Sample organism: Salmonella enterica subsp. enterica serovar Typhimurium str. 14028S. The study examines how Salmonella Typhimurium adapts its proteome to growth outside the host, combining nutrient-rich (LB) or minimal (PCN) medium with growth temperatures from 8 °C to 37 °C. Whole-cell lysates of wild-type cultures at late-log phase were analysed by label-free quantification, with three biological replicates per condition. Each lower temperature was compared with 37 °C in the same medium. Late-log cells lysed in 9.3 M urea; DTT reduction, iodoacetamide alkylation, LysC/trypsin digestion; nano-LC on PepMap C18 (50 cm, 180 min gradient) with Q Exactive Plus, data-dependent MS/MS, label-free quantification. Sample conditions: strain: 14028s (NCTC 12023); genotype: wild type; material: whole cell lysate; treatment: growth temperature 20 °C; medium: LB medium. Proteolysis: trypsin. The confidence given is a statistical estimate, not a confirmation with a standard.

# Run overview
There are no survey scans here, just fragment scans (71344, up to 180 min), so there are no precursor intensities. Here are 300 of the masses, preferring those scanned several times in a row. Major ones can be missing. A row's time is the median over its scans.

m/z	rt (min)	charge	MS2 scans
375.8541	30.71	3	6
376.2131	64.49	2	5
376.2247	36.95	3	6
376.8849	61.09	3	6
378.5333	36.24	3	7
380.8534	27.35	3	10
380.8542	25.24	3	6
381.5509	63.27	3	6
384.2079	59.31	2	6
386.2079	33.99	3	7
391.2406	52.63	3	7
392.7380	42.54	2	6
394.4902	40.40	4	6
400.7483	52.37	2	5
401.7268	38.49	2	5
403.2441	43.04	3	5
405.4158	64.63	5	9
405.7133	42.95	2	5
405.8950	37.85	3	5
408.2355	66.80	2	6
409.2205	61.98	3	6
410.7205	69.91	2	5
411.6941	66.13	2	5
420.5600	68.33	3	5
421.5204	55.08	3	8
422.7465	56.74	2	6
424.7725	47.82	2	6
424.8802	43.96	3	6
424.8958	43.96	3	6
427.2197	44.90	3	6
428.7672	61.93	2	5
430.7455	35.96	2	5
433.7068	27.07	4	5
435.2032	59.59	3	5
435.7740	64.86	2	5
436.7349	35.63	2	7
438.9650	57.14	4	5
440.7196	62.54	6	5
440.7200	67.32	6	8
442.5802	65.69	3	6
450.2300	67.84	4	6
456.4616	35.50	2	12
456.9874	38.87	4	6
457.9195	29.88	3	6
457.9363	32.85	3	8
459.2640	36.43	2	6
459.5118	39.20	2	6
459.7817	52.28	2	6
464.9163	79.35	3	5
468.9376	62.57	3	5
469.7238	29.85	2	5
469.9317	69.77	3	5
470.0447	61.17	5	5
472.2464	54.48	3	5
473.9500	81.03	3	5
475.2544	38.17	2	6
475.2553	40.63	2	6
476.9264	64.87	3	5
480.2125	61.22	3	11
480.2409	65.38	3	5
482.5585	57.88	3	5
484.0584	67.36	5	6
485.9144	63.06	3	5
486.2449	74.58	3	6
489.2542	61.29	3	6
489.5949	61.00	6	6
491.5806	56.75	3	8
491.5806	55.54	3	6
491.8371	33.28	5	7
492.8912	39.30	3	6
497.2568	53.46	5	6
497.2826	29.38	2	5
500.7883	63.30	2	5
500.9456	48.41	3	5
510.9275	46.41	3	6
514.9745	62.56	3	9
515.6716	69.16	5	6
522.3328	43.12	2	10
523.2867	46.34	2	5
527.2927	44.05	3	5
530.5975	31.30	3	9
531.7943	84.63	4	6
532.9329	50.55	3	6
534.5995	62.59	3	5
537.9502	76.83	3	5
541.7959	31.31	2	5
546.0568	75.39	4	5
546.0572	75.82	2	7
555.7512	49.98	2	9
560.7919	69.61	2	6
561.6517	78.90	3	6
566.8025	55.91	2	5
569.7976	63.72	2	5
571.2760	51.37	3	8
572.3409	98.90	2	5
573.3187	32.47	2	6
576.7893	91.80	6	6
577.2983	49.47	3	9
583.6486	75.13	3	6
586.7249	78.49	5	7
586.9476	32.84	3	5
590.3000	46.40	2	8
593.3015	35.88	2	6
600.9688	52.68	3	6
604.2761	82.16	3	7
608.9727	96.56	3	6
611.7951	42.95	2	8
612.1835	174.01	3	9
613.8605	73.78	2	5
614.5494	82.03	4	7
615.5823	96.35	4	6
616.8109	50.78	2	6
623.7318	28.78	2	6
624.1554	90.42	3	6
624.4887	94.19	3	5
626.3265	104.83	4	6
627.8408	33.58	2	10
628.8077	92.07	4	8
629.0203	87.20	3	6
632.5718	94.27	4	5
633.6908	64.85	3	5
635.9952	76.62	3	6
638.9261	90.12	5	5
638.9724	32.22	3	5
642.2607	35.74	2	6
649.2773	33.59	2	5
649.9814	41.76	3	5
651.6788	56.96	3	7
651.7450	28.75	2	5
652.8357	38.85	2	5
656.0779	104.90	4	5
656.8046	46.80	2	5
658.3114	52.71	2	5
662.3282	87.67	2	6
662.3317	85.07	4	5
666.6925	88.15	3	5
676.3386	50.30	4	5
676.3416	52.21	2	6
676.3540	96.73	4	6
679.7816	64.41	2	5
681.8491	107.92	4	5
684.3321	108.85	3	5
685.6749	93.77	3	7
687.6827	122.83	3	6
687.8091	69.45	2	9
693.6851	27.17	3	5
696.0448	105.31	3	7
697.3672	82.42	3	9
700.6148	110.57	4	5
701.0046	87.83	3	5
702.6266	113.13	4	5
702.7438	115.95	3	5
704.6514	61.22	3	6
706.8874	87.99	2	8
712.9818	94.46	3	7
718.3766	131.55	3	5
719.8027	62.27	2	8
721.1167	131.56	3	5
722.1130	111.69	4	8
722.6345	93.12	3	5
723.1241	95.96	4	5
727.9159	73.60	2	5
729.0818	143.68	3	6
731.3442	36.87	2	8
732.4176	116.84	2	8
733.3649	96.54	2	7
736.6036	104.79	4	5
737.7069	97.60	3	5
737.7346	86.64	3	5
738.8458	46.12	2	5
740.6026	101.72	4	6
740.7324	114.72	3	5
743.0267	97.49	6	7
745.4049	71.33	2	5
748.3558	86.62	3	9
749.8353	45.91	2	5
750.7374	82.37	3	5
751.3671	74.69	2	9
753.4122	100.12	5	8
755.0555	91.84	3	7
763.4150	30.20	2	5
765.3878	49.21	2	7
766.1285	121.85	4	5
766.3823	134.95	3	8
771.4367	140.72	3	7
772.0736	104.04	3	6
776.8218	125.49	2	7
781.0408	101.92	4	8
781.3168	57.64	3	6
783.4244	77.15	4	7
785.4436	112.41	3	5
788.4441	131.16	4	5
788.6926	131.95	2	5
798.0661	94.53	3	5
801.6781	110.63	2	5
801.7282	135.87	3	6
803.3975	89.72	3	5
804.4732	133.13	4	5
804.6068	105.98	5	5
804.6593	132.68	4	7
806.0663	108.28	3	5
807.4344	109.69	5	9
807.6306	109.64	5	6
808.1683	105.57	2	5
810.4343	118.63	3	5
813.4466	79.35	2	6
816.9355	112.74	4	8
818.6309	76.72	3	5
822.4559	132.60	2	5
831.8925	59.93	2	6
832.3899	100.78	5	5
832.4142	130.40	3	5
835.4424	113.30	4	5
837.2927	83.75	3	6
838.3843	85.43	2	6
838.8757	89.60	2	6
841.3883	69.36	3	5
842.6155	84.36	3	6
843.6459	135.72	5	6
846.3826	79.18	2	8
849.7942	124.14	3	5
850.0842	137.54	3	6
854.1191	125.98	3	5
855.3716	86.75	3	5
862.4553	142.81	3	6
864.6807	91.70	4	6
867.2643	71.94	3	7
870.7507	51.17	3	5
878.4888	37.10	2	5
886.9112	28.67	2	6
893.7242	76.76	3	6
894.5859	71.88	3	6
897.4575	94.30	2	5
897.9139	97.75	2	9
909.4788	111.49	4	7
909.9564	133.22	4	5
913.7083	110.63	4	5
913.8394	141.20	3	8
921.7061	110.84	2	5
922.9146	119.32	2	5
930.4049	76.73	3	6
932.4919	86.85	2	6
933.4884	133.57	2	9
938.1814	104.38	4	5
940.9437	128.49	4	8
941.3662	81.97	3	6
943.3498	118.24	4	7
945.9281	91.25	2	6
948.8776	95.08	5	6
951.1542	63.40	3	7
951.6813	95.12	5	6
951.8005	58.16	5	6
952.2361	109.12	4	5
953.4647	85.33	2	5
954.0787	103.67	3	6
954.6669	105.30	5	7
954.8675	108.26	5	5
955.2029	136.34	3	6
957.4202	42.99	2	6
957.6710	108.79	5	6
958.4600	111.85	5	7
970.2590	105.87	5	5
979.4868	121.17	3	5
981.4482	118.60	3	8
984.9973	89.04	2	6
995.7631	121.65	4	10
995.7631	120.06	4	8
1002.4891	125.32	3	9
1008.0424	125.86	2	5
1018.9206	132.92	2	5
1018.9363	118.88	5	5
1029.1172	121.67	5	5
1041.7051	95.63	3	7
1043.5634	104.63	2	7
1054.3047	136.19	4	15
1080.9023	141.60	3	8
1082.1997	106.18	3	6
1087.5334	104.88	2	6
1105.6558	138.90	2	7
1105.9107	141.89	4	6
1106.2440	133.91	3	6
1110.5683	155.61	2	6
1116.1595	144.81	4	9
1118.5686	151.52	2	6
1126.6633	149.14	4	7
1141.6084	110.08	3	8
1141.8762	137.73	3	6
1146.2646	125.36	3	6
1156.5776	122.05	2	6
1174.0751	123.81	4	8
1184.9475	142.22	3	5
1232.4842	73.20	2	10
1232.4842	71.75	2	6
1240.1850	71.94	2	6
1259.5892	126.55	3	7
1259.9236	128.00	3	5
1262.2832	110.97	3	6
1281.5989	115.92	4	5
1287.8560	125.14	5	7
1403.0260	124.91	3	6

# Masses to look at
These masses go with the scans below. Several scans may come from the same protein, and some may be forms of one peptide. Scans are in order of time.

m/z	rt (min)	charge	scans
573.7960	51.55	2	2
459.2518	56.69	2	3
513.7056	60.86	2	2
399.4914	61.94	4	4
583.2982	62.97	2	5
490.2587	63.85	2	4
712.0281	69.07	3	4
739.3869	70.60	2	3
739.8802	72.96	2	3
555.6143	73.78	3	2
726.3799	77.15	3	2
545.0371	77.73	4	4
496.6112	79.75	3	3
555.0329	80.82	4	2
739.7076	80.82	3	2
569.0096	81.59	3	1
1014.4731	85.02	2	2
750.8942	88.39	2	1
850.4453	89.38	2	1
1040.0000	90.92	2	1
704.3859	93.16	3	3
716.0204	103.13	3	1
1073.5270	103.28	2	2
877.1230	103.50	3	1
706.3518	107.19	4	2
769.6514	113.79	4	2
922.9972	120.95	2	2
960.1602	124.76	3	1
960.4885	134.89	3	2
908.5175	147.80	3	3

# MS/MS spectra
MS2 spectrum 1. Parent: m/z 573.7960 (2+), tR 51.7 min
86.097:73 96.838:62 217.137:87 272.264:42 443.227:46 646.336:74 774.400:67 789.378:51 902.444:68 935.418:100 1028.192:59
Fragment annotation:
ion	m/z
y6	646.336
y7 +Q	774.400
y8 +Q	902.444
y8-NH3++	443.227
a2	217.137
immonium L/I	86.097
Proposed peptide: IMQQLAEEGK
Confidence: fairly high
From: Histidine/lysine/arginine/ornithine transport ATP-binding protein HisP (hisP, P02915)

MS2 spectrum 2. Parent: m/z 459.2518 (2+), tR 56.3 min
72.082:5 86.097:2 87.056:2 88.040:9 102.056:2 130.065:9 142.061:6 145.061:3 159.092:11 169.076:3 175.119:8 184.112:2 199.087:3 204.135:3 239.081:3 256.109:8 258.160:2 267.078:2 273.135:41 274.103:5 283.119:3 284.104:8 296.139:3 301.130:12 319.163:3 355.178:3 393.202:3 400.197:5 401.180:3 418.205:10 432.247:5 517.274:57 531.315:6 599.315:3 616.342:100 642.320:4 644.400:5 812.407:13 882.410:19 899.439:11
Fragment annotation:
ion	m/z
y2 +GK	204.135
y3 +D	319.163
y4 +L	432.247
y5 +V	531.315
y6 +L	644.400
b2 +SG	145.061
b3 +E	274.103
immonium V	72.082
immonium L/I	86.097
immonium D	88.040
immonium E	102.056
Proposed peptide: SGELVLDGK
Confidence: fairly high
From: Phosphate-binding protein PstS (pstS, A0A0F6B926)
Further peaks fit a co-eluting peptide: NWVVNER, 2+, precursor 458.74. Ions: y1 175.119, b2 301.130, b3 400.197, y3 418.205, y4 517.274, y5 616.342

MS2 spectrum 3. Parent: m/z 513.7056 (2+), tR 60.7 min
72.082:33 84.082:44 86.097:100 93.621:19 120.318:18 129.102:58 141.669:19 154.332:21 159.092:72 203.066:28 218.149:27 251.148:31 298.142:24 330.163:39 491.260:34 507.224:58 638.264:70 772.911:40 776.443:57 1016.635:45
Fragment annotation:
ion	m/z
y2 +AK	218.149
y4 +EC(cam)	507.224
y5 +M	638.264
b2 +SD	203.066
y1-H2O	129.102
immonium K-NH3	84.082
immonium W	159.092
Proposed peptide: SDWMEC(cam)AK
Confidence: high
From: ATP-dependent 6-phosphofructokinase (pfkA, P65692)

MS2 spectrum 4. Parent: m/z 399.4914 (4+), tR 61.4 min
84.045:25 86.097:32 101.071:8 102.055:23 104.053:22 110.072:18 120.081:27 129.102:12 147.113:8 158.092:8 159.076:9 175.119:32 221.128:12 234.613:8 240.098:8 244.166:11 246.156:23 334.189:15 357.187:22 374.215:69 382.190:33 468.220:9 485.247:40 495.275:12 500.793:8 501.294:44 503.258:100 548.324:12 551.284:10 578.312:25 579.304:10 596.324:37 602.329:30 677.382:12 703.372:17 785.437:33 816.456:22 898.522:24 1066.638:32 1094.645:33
Fragment annotation:
ion	m/z
y1 +K	147.113
y2 +P	244.166
b7	785.437
b8 +I	898.522
b10 +PV	1094.645
y1-H2O	129.102
immonium L/I	86.097
Proposed peptide: NRSASIRIPVVASPK
Confidence: medium
From: Glutamine synthetase (glnA, P0A1P6), if the peptide is right
Further peaks fit a co-eluting peptide: MLHLTVEQAR, 3+, precursor 399.89. Ions: y1 175.119, y2 246.156, y3 374.215, b3 382.190, b4 495.275, y4 503.258, b5 596.324, y5 602.329, y6 703.372, y7 816.456

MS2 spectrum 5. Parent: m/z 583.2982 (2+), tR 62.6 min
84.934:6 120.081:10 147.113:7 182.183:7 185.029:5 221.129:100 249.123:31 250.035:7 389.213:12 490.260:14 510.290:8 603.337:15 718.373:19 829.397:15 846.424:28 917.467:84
Fragment annotation:
ion	m/z
y1 +K	147.113
y3 +NQ	389.213
y4 +T	490.260
y6 +DL	718.373
y7 +Q	846.424
y8 +A	917.467
b2 +TF	249.123
y7-NH3	829.397
a2	221.129
immonium F	120.081
Proposed peptide: TFAQDLTNQK
Confidence: high
From: Phosphate-binding protein PstS (pstS, A0A0F6B926)

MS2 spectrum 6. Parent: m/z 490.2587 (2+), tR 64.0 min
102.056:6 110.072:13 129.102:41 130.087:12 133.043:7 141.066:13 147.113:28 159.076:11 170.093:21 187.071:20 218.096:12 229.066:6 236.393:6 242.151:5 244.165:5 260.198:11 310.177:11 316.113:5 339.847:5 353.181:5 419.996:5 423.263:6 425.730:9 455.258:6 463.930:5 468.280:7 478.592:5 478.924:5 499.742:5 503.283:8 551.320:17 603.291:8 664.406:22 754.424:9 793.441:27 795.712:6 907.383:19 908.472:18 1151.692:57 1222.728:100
Fragment annotation:
ion	m/z
y1 +K	147.113
y2 +Y	310.177
y3 +I	423.263
y4 +Q	551.320
y5 +I	664.406
y6 +E	793.441
y7 +D	908.472
b2 +AD	187.071
b3 +E	316.113
y1-H2O	129.102
y1-NH3	130.087
a2	159.076
immonium E	102.056
Proposed peptide: ADEIQIYK
Confidence: high
From: Glutamine synthetase (glnA, P0A1P6)

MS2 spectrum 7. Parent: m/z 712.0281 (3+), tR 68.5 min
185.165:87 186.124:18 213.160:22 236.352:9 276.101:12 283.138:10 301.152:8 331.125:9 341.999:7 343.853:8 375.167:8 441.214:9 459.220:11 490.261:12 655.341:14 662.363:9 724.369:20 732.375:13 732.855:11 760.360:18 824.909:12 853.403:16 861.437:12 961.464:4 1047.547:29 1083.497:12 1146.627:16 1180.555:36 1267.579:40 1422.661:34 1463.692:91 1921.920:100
Fragment annotation:
ion	m/z
y5	490.261
y7 +SF	724.369
y8 +E	853.403
y10 +TE	1083.497
y11 +P	1180.555
y12 +S	1267.579
y14 +PV	1463.692
y16++ +GK	824.909
y19 +SAD	1921.920
y19++	961.464
b2 +LV	213.160
a2	185.165
GK internal	186.124
DGK internal	301.152
SADG internal	331.125
Proposed peptide: LVSADGKPVSPTEESFSNAAK
Confidence: fairly high
From: Phosphate-binding protein PstS (pstS, A0A0F6B926)

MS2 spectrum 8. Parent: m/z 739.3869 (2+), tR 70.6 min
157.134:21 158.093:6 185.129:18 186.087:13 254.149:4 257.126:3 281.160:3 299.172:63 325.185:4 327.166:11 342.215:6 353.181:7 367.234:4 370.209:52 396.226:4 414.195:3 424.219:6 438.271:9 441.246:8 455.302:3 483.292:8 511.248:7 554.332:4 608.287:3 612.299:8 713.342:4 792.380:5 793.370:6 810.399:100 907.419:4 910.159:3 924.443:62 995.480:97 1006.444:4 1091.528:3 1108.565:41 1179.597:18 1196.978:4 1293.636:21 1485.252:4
Fragment annotation:
ion	m/z
y4	511.248
y5 +T	612.299
y6 +T	713.342
y7 +P	810.399
y8 +N	924.443
y9 +A	995.480
y10 +L	1108.565
y11 +A	1179.597
y12 +N	1293.636
b2 +AI	185.129
b3 +N	299.172
b4 +A	370.209
b5 +L	483.292
b6 +A	554.332
y7-NH3	793.370
y8-NH3	907.419
y10-NH3	1091.528
b3-H2O	281.160
b4-NH3	353.181
a2	157.134
a4	342.215
NA-CO internal	158.093
NA internal	186.087
LANP internal	396.226
NPTT internal	414.195
Proposed peptide: AINALANPTTNSYK
Confidence: high
From: Glutamine synthetase (glnA, P0A1P6)

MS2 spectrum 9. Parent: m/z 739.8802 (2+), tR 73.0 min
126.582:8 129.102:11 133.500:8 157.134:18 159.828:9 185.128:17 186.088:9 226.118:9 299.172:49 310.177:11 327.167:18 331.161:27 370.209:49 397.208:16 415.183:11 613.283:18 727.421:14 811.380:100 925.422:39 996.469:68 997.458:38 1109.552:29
Compared with scan 8, the neutral mass is about 0.99 Da heavier. Shared peaks include scan 8's b2, b3 and b4. Moved by the same mass: scan 8's y5 to 613.283, y7 to 811.380, y8 to 925.422, y9 to 996.469, y10 to 1109.552.
Fragment annotation:
ion	m/z
y2 +YK	310.177
y3 +S	397.208
y5 +TN(deam)	613.283
y7 +PT	811.380
y8 +N	925.422
y9 +A	996.469
y10 +L	1109.552
b2 +AI	185.128
b3 +N	299.172
b4 +A	370.209
y1-H2O	129.102
a2	157.134
NA internal	186.088
PTTN(deam) internal	415.183
Proposed peptide: AINALANPTTN(deam)SYK
Confidence: high
From: Glutamine synthetase (glnA, P0A1P6)

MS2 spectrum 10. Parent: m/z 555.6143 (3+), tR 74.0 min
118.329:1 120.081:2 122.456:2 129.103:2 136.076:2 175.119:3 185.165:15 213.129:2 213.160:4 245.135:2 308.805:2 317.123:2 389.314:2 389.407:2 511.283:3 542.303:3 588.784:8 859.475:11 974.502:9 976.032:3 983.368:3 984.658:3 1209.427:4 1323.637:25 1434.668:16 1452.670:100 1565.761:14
Fragment annotation:
ion	m/z
y1 +R	175.119
y7	859.475
y8 +D	974.502
y10++ +SD	588.784
y11 +F	1323.637
y12 +E	1452.670
y13 +I	1565.761
b2 +VI	213.160
y12-H2O	1434.668
a2	185.165
immonium F	120.081
Proposed peptide: VIEFSDDSIEARQR
Confidence: high
From: Ferric uptake regulation protein (fur, A0A0F6AYJ0)

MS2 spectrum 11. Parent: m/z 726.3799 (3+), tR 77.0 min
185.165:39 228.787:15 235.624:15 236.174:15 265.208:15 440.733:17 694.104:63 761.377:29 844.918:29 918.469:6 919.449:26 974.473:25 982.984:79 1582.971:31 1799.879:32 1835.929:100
Fragment annotation:
ion	m/z
y15++	844.918
y16 +F	1835.929
y16++	918.469
y17++ +E	982.984
y17-NH3++	974.473
a2	185.165
Proposed peptide: VIEFSDDSIEARQREIAAK
Confidence: low
From: Ferric uptake regulation protein (fur, A0A0F6AYJ0), if the peptide is right

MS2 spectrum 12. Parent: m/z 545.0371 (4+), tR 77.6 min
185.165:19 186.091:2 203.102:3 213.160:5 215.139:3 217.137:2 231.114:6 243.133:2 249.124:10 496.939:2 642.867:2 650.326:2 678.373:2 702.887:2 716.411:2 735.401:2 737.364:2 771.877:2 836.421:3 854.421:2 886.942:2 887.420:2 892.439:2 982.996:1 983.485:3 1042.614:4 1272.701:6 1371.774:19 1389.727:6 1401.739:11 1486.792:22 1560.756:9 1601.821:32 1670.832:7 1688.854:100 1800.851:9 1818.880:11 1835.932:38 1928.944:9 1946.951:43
Compared with scan 10, the neutral mass is about 512.30 Da heavier. Shared peaks include scan 10's b2. Shifted by that mass: scan 10's y7 to 1371.774 (y12 here), y8 to 1486.792 (y13 here), y11 to 1835.932 (y16 here).
Fragment annotation:
ion	m/z
y9	1042.614
y11++ +IE	642.867
y12 +S	1371.774
y13 +D	1486.792
y14 +D	1601.821
y15 +S	1688.854
y16 +F	1835.932
y17++ +E	982.996
b2 +VI	213.160
y13-NH3++	735.401
y15-H2O	1670.832
y15-NH3++	836.421
y16-NH3	1818.880
y17-H2O	1946.951
a2	185.165
IE-CO internal	215.139
IE internal	243.133
Proposed peptide: VIEFSDDSIEARQREIAAK
Confidence: fairly high
From: Ferric uptake regulation protein (fur, A0A0F6AYJ0)

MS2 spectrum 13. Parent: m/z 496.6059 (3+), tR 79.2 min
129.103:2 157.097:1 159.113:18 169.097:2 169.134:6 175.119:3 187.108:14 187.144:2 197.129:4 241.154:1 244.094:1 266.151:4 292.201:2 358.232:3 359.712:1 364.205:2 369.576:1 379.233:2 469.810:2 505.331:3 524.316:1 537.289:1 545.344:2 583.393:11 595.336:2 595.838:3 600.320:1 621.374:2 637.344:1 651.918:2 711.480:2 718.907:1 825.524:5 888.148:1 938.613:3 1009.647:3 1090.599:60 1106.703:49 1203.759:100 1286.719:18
Fragment annotation:
ion	m/z
y1 +R	175.119
y6++	358.232
y9 +PYD	1090.599
y10++ +V	595.336
y11 +P	1286.719
y9-NH3++	537.289
Proposed peptide: GGSPVPYDRILASR
Confidence: low
From: ATP-dependent 6-phosphofructokinase (pfkA, P65692), if the peptide is right
Further peaks fit a co-eluting peptide: SVVPPAINKPVVLR, 3+, precursor 496.98. Ions: b2 187.108, y5 583.393, y7 825.524, y8 938.613, y9 1009.647, y10 1106.703, y11 1203.759

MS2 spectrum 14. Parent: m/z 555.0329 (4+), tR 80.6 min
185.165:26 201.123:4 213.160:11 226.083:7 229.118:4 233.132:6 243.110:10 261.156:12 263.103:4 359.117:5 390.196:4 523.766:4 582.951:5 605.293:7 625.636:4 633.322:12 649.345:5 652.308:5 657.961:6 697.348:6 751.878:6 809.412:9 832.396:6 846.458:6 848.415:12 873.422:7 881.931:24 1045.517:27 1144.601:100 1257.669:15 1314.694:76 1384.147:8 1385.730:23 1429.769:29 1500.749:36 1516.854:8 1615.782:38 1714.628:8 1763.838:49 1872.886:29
Fragment annotation:
ion	m/z
y3 +GGK	261.156
y4 +E	390.196
y9	1045.517
y10 +V	1144.601
y11 +I	1257.669
y12 +G	1314.694
y13 +A	1385.730
y14 +D	1500.749
y15 +D	1615.782
y16++ +F	881.931
b2 +VL	213.160
b7	832.396
b13	1429.769
y12-NH3++	649.345
y16-NH3++	873.422
y17-H2O	1872.886
a2	185.165
VT internal	201.123
NQ internal	243.110
FD internal	263.103
Proposed peptide: VLNQFDDAGIVTRHNFEGGK
Confidence: high
From: Ferric uptake regulation protein (fur, A0A0F6AYJ0)

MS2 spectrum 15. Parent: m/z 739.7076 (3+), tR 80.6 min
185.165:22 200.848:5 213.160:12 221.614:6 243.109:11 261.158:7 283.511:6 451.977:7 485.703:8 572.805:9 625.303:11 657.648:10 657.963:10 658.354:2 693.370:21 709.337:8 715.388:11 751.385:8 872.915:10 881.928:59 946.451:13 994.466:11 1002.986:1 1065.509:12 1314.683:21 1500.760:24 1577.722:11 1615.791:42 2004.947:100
The same neutral mass as scan 14, in a different charge state and at about the same time. The peaks in common include that scan's b2, y3, y12, y14, y15 and y16++.
Fragment annotation:
ion	m/z
y3 +GGK	261.158
y10++	572.805
y12 +GI	1314.683
y13++ +A	693.370
y14 +D	1500.760
y15 +D	1615.791
y16++ +F	881.928
y18 +NQ	2004.947
y18++	1002.986
b2 +VL	213.160
b13++	715.388
y16-H2O++	872.915
y18-NH3++	994.466
a2	185.165
NQ internal	243.109
Proposed peptide: VLNQFDDAGIVTRHNFEGGK
Confidence: fairly high
From: Ferric uptake regulation protein (fur, A0A0F6AYJ0)

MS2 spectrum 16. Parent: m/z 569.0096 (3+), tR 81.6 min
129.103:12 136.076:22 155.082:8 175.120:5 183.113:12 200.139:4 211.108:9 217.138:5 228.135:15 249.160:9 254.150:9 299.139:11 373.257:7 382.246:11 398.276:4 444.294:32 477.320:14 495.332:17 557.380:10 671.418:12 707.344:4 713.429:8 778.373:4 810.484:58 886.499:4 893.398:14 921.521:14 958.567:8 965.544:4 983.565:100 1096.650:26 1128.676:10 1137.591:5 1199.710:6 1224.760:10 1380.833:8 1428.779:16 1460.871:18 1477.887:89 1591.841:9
Fragment annotation:
ion	m/z
y1 +R	175.120
y3 +VV	373.257
y4 +A	444.294
y5 +I	557.380
y6 +N	671.418
y9 +PSQ	983.565
y10 +L	1096.650
y13 +GVK	1380.833
y14 +P	1477.887
b2 +LN	228.135
y14-NH3	1460.871
b2-NH3	211.108
a2	200.139
PG internal	155.082
PGV internal	254.150
PGVK internal	382.246
GVKL internal	398.276
PGVKL internal	495.332
Proposed peptide: LNPGVKLPSQNIAVVR
Confidence: high
From: Phosphate-binding protein PstS (pstS, A0A0F6B926)
Further peaks fit a co-eluting peptide: LYNDAGISNDRILIK, 3+, precursor 568.98. Ions: y8 958.567, y10 1128.676, y11 1199.710, y13 1428.779, y14 1591.841

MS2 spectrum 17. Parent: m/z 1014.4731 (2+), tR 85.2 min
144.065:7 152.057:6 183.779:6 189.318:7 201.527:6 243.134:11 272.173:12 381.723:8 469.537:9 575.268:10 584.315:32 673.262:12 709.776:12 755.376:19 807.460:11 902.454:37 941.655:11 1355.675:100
Fragment annotation:
ion	m/z
y2 +PR	272.173
y5 +PQS	584.315
y7 +GN	755.376
y8 +F	902.454
y12	1355.675
b2 +IE	243.134
b6	673.262
Proposed peptide: IEEEGDPEQVFGNPQSPR
Confidence: fairly high
From: Histidine/lysine/arginine/ornithine transport ATP-binding protein HisP (hisP, P02915)

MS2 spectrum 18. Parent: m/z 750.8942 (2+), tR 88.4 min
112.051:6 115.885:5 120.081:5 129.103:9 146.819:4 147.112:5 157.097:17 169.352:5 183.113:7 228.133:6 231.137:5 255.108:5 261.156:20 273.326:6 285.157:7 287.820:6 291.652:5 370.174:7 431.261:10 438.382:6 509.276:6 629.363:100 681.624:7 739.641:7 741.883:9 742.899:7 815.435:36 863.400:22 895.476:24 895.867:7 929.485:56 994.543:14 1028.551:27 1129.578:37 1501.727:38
Fragment annotation:
ion	m/z
y1 +K	147.112
y3 +GG	261.156
y5 +GL	431.261
y7 +PT	629.363
y8 +W	815.435
y9 +N	929.485
y10 +V	1028.551
b2 +VG	157.097
b3 +A	228.133
b4 +G	285.157
a2	129.103
parent-H2O++	741.883
Proposed peptide: VGAGSTVNWPTGLGGK
Confidence: high
From: Phosphate-binding protein PstS (pstS, A0A0F6B926)

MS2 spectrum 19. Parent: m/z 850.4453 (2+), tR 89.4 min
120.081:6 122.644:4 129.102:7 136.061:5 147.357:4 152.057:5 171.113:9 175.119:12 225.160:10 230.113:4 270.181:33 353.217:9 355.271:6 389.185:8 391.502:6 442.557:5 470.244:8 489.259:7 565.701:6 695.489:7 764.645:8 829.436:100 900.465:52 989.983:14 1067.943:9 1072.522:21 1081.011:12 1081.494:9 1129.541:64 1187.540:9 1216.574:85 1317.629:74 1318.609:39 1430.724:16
Fragment annotation:
ion	m/z
y1 +R	175.119
y8	829.436
y9 +A	900.465
y11 +GD	1072.522
y12 +G	1129.541
y13 +S	1216.574
y14 +T	1317.629
b2 +IG	171.113
b3 +V	270.181
Proposed peptide: IGVLTSGGDAPGMNAAIR
Confidence: high
From: ATP-dependent 6-phosphofructokinase (pfkA, P65692)

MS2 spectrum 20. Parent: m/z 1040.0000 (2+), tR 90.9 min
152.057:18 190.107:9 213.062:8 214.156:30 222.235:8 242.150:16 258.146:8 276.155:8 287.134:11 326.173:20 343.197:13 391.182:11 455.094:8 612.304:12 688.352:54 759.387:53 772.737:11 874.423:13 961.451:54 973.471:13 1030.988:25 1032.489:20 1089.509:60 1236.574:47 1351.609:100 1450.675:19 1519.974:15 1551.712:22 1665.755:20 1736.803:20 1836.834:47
Fragment annotation:
ion	m/z
y2 +EK	276.155
y3 +D	391.182
y6 +PLS	688.352
y7 +A	759.387
y8 +D	874.423
y9 +S	961.451
y10 +A	1032.489
y11 +G	1089.509
y12 +F	1236.574
y13 +D	1351.609
y14 +V	1450.675
y15 +T	1551.712
y16 +N	1665.755
y17 +A	1736.803
b2 +QI	242.150
b3 +T	343.197
y2-H2O	258.146
b3-NH3	326.173
b6-NH3	612.304
b9-NH3	973.471
a2	214.156
parent-H2O++	1030.988
TAN internal	287.134
Proposed peptide: QITANTVDFGASDAPLSDEK
Confidence: high
From: Phosphate-binding protein PstS (pstS, A0A0F6B926)

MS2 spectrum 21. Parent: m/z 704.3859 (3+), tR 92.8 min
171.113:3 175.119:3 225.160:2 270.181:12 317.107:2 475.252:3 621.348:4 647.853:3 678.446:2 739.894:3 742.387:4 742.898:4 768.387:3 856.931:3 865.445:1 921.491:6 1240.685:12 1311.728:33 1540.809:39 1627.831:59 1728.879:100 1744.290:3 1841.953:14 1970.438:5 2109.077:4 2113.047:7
Compared with scan 19, this peptide measures about 411.26 Da heavier. Shared peaks include scan 19's b2, b3 and y1. Shifted by that mass: that scan's y8 to 1240.685 (y12 here), y9 to 1311.728 (y13 here), y12 to 1540.809 (y16 here), y13 to 1627.831 (y17 here), y14 to 1728.879 (y18 here).
Fragment annotation:
ion	m/z
y1 +R	175.119
y12	1240.685
y13 +A	1311.728
y15++ +GD	742.387
y16 +G	1540.809
y17 +S	1627.831
y18 +T	1728.879
y19 +L	1841.953
y19++	921.491
b2 +IG	171.113
b3 +V	270.181
y13-NH3++	647.853
SGGD internal	317.107
Proposed peptide: IGVLTSGGDAPGMNAAIRGVVR
Confidence: fairly high
From: ATP-dependent 6-phosphofructokinase (pfkA, P65692)

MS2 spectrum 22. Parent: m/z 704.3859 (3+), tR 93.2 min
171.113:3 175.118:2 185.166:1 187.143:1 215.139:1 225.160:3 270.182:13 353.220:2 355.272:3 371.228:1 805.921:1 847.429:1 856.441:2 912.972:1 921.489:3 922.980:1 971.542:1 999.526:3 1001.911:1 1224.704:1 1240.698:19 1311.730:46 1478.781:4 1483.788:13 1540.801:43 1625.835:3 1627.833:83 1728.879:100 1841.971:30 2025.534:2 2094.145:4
The same precursor as scan 21 and at about the same time. Recurring here: that scan's y1, y12, y13, y16, y17, y18, y19 and y19++.
Fragment annotation:
ion	m/z
y1 +R	175.118
y12	1240.698
y13 +A	1311.730
y15 +GD	1483.788
y16 +G	1540.801
y17 +S	1627.833
y18 +T	1728.879
y19 +L	1841.971
y19++	921.489
y21++ +GV	999.526
b2 +IG	171.113
b3 +V	270.182
y18-NH3++	856.441
y19-NH3++	912.972
LT-CO internal	187.143
LT internal	215.139
GVLT internal	371.228
Proposed peptide: IGVLTSGGDAPGMNAAIRGVVR
Confidence: fairly high
From: ATP-dependent 6-phosphofructokinase (pfkA, P65692)

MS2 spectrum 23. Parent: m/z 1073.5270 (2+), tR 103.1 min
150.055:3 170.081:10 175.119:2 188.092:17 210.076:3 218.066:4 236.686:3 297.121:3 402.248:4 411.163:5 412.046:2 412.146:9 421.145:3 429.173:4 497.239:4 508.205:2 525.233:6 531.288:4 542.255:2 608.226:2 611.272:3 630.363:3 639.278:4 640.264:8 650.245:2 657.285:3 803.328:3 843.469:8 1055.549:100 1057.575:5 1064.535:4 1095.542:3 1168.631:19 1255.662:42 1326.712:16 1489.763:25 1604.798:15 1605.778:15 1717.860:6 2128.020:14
Fragment annotation:
ion	m/z
y1 +R	175.119
y3 +QV	402.248
y4 +E	531.288
y5 +V	630.363
y7 +NV	843.469
y9 +PD	1055.549
y10 +L	1168.631
y11 +S	1255.662
y12 +A	1326.712
y13 +Y	1489.763
y14 +D	1604.798
b4	429.173
b5 +L	542.255
b6 +D	657.285
b3-NH3	297.121
b4-H2O	411.163
b4-NH3	412.146
b5-NH3	525.233
b6-H2O	639.278
b6-NH3	640.264
b7-NH3	803.328
Proposed peptide: QANDLDYASLPDNVVEQVR
Confidence: high
From: Phosphate-binding protein PstS (pstS, A0A0F6B926)

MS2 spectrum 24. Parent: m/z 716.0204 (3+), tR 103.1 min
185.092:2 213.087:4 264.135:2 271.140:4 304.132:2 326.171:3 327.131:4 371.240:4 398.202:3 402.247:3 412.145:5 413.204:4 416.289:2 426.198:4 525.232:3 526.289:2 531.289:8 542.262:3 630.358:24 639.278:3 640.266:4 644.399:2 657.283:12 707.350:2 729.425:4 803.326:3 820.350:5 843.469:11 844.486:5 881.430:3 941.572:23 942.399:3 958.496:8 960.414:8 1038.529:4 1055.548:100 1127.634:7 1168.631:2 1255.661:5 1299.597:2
The same neutral mass as scan 23, at another charge and at about the same time. Recurring here: that scan's b6, y3, y4, y5, y7, y9, y10 and y11.
Fragment annotation:
ion	m/z
y3 +QVR	402.247
y4 +E	531.289
y5 +V	630.358
y6 +V	729.425
y7 +N	843.469
y8 +D	958.496
y9 +P	1055.548
y10 +L	1168.631
y11 +S	1255.661
b5	542.262
b6 +D	657.283
b7 +Y	820.350
y9-NH3	1038.529
b4-NH3	412.145
b5-NH3	525.232
b6-H2O	639.278
b7-NH3	803.326
b9-H2O	960.414
PD-CO internal	185.092
PD internal	213.087
LPD internal	326.171
PDN internal	327.131
SLPD internal	413.204
PDNV internal	426.198
Proposed peptide: QANDLDYASLPDNVVEQVR
Confidence: high
From: Phosphate-binding protein PstS (pstS, A0A0F6B926)

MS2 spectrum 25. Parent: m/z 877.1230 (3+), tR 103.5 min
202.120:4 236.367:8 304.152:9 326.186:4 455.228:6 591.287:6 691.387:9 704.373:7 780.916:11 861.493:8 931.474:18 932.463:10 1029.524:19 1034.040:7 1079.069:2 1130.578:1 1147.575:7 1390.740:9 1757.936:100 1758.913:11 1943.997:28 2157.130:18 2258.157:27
Against scan 18, this peptide measures about 1128.57 Da heavier. Moved by the same mass: scan 18's y7 to 1757.936 (y18 here), y8 to 1943.997 (y19 here), y10 to 2157.130 (y21 here).
Fragment annotation:
ion	m/z
y6	691.387
y8 +GI	861.493
y11 +GND	1147.575
y18	1757.936
y19 +W	1943.997
y20++ +N	1029.524
y21 +V	2157.130
y21++	1079.069
y22 +T	2258.157
y11-NH3	1130.578
b6-H2O	455.228
Proposed peptide: VGAGSTVNWPTGLGGKGNDGIAAFVQR
Confidence: fairly high
From: Phosphate-binding protein PstS (pstS, A0A0F6B926)

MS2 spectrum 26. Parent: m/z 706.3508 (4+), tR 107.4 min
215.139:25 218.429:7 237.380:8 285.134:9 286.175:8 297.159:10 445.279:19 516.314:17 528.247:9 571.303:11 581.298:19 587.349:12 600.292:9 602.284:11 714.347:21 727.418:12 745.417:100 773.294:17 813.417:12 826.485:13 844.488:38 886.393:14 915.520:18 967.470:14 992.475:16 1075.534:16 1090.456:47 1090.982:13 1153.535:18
Fragment annotation: none made
Proposed peptide: unknown
Seems to contain ions of: SGETEDATIADLAVGTAAGQIK, 3+, precursor 706.69. Ions: y4 445.279, y5 516.314, y6 587.349, y8 745.417, y9 844.488, y10 915.520, b11 1090.456

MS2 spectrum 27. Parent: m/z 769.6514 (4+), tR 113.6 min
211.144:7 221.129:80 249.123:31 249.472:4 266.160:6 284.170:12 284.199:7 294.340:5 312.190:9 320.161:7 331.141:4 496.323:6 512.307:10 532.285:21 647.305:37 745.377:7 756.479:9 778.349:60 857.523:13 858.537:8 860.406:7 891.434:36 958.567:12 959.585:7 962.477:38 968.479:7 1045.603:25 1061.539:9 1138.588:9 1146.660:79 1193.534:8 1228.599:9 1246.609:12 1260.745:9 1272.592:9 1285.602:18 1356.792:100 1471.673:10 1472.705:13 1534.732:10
Fragment annotation:
ion	m/z
y2 +HK	284.170
y4 +LV	496.323
y6 +FI	756.479
y7 +T	857.523
y8 +T	958.567
y9 +S	1045.603
y10 +T	1146.660
y12 +PI	1356.792
b2 +TF	249.123
b3 +A	320.161
b8	891.434
b15++	860.406
y2-H2O	266.160
a2	221.129
PI internal	211.144
PIT internal	312.190
Proposed peptide: TFAQDLTNQKGDDVWPITSTTFILVHK
Confidence: fairly high
From: Phosphate-binding protein PstS (pstS, A0A0F6B926)

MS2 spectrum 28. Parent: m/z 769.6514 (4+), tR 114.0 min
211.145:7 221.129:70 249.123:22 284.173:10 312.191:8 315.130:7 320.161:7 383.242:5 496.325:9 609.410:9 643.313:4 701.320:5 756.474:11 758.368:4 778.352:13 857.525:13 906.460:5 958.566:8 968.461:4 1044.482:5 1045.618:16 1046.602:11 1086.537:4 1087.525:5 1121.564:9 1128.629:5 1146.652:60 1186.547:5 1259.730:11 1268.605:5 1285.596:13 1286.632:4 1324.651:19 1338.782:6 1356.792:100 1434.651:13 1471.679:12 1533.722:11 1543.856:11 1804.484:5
Same precursor as scan 27 and at about the same time. Recurring here: scan 27's b3, y2, y4, y6, y7, y8, y10 and y12.
Fragment annotation:
ion	m/z
y2 +HK	284.173
y3 +V	383.242
y4 +L	496.325
y5 +I	609.410
y6 +F	756.474
y7 +T	857.525
y8 +T	958.566
y10 +TS	1146.652
y11 +I	1259.730
y12 +P	1356.792
b2 +TF	249.123
b3 +A	320.161
b13	1434.651
b14 +V	1533.722
y12-H2O	1338.782
a2	221.129
PI internal	211.145
PIT internal	312.191
AQD internal	315.130
Proposed peptide: TFAQDLTNQKGDDVWPITSTTFILVHK
Confidence: high
From: Phosphate-binding protein PstS (pstS, A0A0F6B926)

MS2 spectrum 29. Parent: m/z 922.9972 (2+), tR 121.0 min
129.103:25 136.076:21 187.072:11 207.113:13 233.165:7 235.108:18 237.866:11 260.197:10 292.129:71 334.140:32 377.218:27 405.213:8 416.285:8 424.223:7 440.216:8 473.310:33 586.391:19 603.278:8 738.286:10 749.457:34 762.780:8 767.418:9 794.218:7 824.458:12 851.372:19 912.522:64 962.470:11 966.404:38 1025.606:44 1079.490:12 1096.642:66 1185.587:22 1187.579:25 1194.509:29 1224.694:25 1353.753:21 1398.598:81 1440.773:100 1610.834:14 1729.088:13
Fragment annotation:
ion	m/z
y2 +IK	260.197
y4 +GV	416.285
y5 +G	473.310
y6 +I	586.391
y7 +Y	749.457
y8 +Y	912.522
y9 +L	1025.606
y10 +A	1096.642
y11 +Q	1224.694
y12 +E	1353.753
y13 +S	1440.773
b2 +YA	235.108
b3 +G	292.129
b4 +L	405.213
y1-H2O	129.103
b6-H2O	603.278
a2	207.113
a4	377.218
LYY internal	440.216
immonium Y	136.076
Proposed peptide: YAGLSEQALYYIGGVIK
Confidence: high
From: Glutamine synthetase (glnA, P0A1P6)
Further peaks fit a co-eluting peptide: GEFIGFDIDLGNEMC(cam)K, 2+, precursor 922.91. Ions: b2 187.072, b3 334.140, y7 851.372, y8 966.404, y9 1079.490, y10 1194.509, y12 1398.598

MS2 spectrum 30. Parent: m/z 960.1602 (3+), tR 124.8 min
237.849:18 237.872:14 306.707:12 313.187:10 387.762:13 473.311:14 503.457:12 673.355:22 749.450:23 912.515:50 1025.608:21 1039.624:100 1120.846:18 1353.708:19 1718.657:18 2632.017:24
Against scan 29, this peptide measures about 1033.48 Da heavier. The peaks in common include that scan's y5, y7, y8 and y9.
Fragment annotation:
ion	m/z
y5	473.311
y7 +YI	749.450
y8 +Y	912.515
y9 +L	1025.608
QAL internal	313.187
Proposed peptide: NGTNLFSGDKYAGLSEQALYYIGGVIK
Confidence: low
From: Glutamine synthetase (glnA, P0A1P6), if the peptide is right

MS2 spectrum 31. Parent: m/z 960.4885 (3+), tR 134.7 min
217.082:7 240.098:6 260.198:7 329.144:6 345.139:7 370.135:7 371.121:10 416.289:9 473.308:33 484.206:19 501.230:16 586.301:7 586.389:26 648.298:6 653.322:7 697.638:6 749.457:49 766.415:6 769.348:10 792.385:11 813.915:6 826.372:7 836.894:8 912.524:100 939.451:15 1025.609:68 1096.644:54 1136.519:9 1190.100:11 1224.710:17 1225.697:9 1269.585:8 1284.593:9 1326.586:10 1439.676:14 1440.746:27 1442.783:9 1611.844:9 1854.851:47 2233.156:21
Against scan 29, this peptide measures about 1034.46 Da heavier. Shared peaks include scan 29's y5, y6, y7, y8, y9, y10, y11 and y13. Shifted by that mass: scan 29's b2 to 1269.585 (b12 here), b3 to 1326.586 (b13 here), b4 to 1439.676 (b14 here).
Fragment annotation:
ion	m/z
y2 +IK	260.198
y4 +GV	416.289
y5 +G	473.308
y6 +I	586.389
y7 +Y	749.457
y8 +Y	912.524
y9 +L	1025.609
y10 +A	1096.644
y11 +Q	1224.710
y13 +SE	1440.746
y22++	1190.100
b5	501.230
b6 +F	648.298
b12	1269.585
b13 +G	1326.586
b14 +L	1439.676
b18	1854.851
b4-H2O	370.135
b4-NH3	371.121
b5-NH3	484.206
SE internal	217.082
EQA internal	329.144
SEQ internal	345.139
Proposed peptide: N(deam)GTNLFSGDKYAGLSEQALYYIGGVIK
Confidence: fairly high
Other contenders: NGTN(deam)LFSGDKYAGLSEQALYYIGGVIK, very low
The doubt is over which residue is modified.
From: Glutamine synthetase (glnA, P0A1P6)

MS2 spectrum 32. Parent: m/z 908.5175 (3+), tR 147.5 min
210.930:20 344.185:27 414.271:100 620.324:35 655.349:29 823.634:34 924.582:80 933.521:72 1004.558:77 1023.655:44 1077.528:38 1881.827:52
Fragment annotation:
ion	m/z
y4	414.271
y9	924.582
y10 +V	1023.655
b6	655.349
b9 +FQF	1077.528
Proposed peptide: LNQEGLFQFPTVIGGVVLAVNIPGLK
Confidence: low
From: Phosphate-binding protein PstS (pstS, A0A0F6B926), if the peptide is right

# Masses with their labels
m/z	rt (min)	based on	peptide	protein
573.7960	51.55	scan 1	IMQQLAEEGK	hisP
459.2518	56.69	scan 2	SGELVLDGK	pstS
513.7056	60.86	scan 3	SDWMEC(cam)AK	pfkA
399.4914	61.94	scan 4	NRSASIRIPVVASPK (uncertain)	glnA, if the peptide is right
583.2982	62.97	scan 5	TFAQDLTNQK	pstS
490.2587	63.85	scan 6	ADEIQIYK	glnA
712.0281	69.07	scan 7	LVSADGKPVSPTEESFSNAAK	pstS
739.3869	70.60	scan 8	AINALANPTTNSYK	glnA
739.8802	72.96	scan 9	AINALANPTTN(deam)SYK	glnA
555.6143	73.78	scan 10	VIEFSDDSIEARQR	fur
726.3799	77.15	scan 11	VIEFSDDSIEARQREIAAK (uncertain)	fur, if the peptide is right
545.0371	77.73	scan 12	VIEFSDDSIEARQREIAAK	fur
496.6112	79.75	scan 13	GGSPVPYDRILASR (uncertain)	pfkA, if the peptide is right
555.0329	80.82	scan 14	VLNQFDDAGIVTRHNFEGGK	fur
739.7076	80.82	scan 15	VLNQFDDAGIVTRHNFEGGK	fur
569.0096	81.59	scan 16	LNPGVKLPSQNIAVVR	pstS
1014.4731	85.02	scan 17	IEEEGDPEQVFGNPQSPR	hisP
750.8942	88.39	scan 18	VGAGSTVNWPTGLGGK	pstS
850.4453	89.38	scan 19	IGVLTSGGDAPGMNAAIR	pfkA
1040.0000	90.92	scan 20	QITANTVDFGASDAPLSDEK	pstS
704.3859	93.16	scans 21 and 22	IGVLTSGGDAPGMNAAIRGVVR	pfkA
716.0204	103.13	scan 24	QANDLDYASLPDNVVEQVR	pstS
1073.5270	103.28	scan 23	QANDLDYASLPDNVVEQVR	pstS
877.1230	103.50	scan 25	VGAGSTVNWPTGLGGKGNDGIAAFVQR	pstS
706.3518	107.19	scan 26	unassigned	-
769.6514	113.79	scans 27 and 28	TFAQDLTNQKGDDVWPITSTTFILVHK	pstS
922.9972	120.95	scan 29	YAGLSEQALYYIGGVIK	glnA
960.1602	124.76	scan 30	NGTNLFSGDKYAGLSEQALYYIGGVIK (uncertain)	glnA, if the peptide is right
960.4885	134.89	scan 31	N(deam)GTNLFSGDKYAGLSEQALYYIGGVIK (site uncertain)	glnA
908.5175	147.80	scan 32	LNQEGLFQFPTVIGGVVLAVNIPGLK (uncertain)	pstS, if the peptide is right

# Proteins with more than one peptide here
- Scans 1 and 17: 2 peptides of Histidine/lysine/arginine/ornithine transport ATP-binding protein HisP (hisP, P02915). These scans cover residues 195-204 and 231-248 of its 258 residues.
- Scans 2, 5, 7, 16, 18, 20, 23, 24, 25, 27 and 28: 9 peptides of Phosphate-binding protein PstS (pstS, A0A0F6B926). These scans cover residues 69-88, 115-123, 144-159, 185-211, 234-254, 261-287 and 312-330 of its 346 residues. Scan 32 may belong here too.
- Scans 3, 19, 21 and 22: 3 peptides of ATP-dependent 6-phosphofructokinase (pfkA, P65692). These scans cover residues 5-26 and 310-317 of its 320 residues. Scan 13 may belong here too.
- Scans 6, 8, 9, 29 and 31: 4 peptides of Glutamine synthetase (glnA, P0A1P6). These scans cover residues 233-240, 278-304 and 308-321 of its 469 residues. Scans 4 and 30 may belong here too.
- Scans 10, 12, 14 and 15: 3 peptides of Ferric uptake regulation protein (fur, A0A0F6AYJ0). These scans cover residues 58-77 and 99-117 of its 150 residues. Scan 11 may belong here too.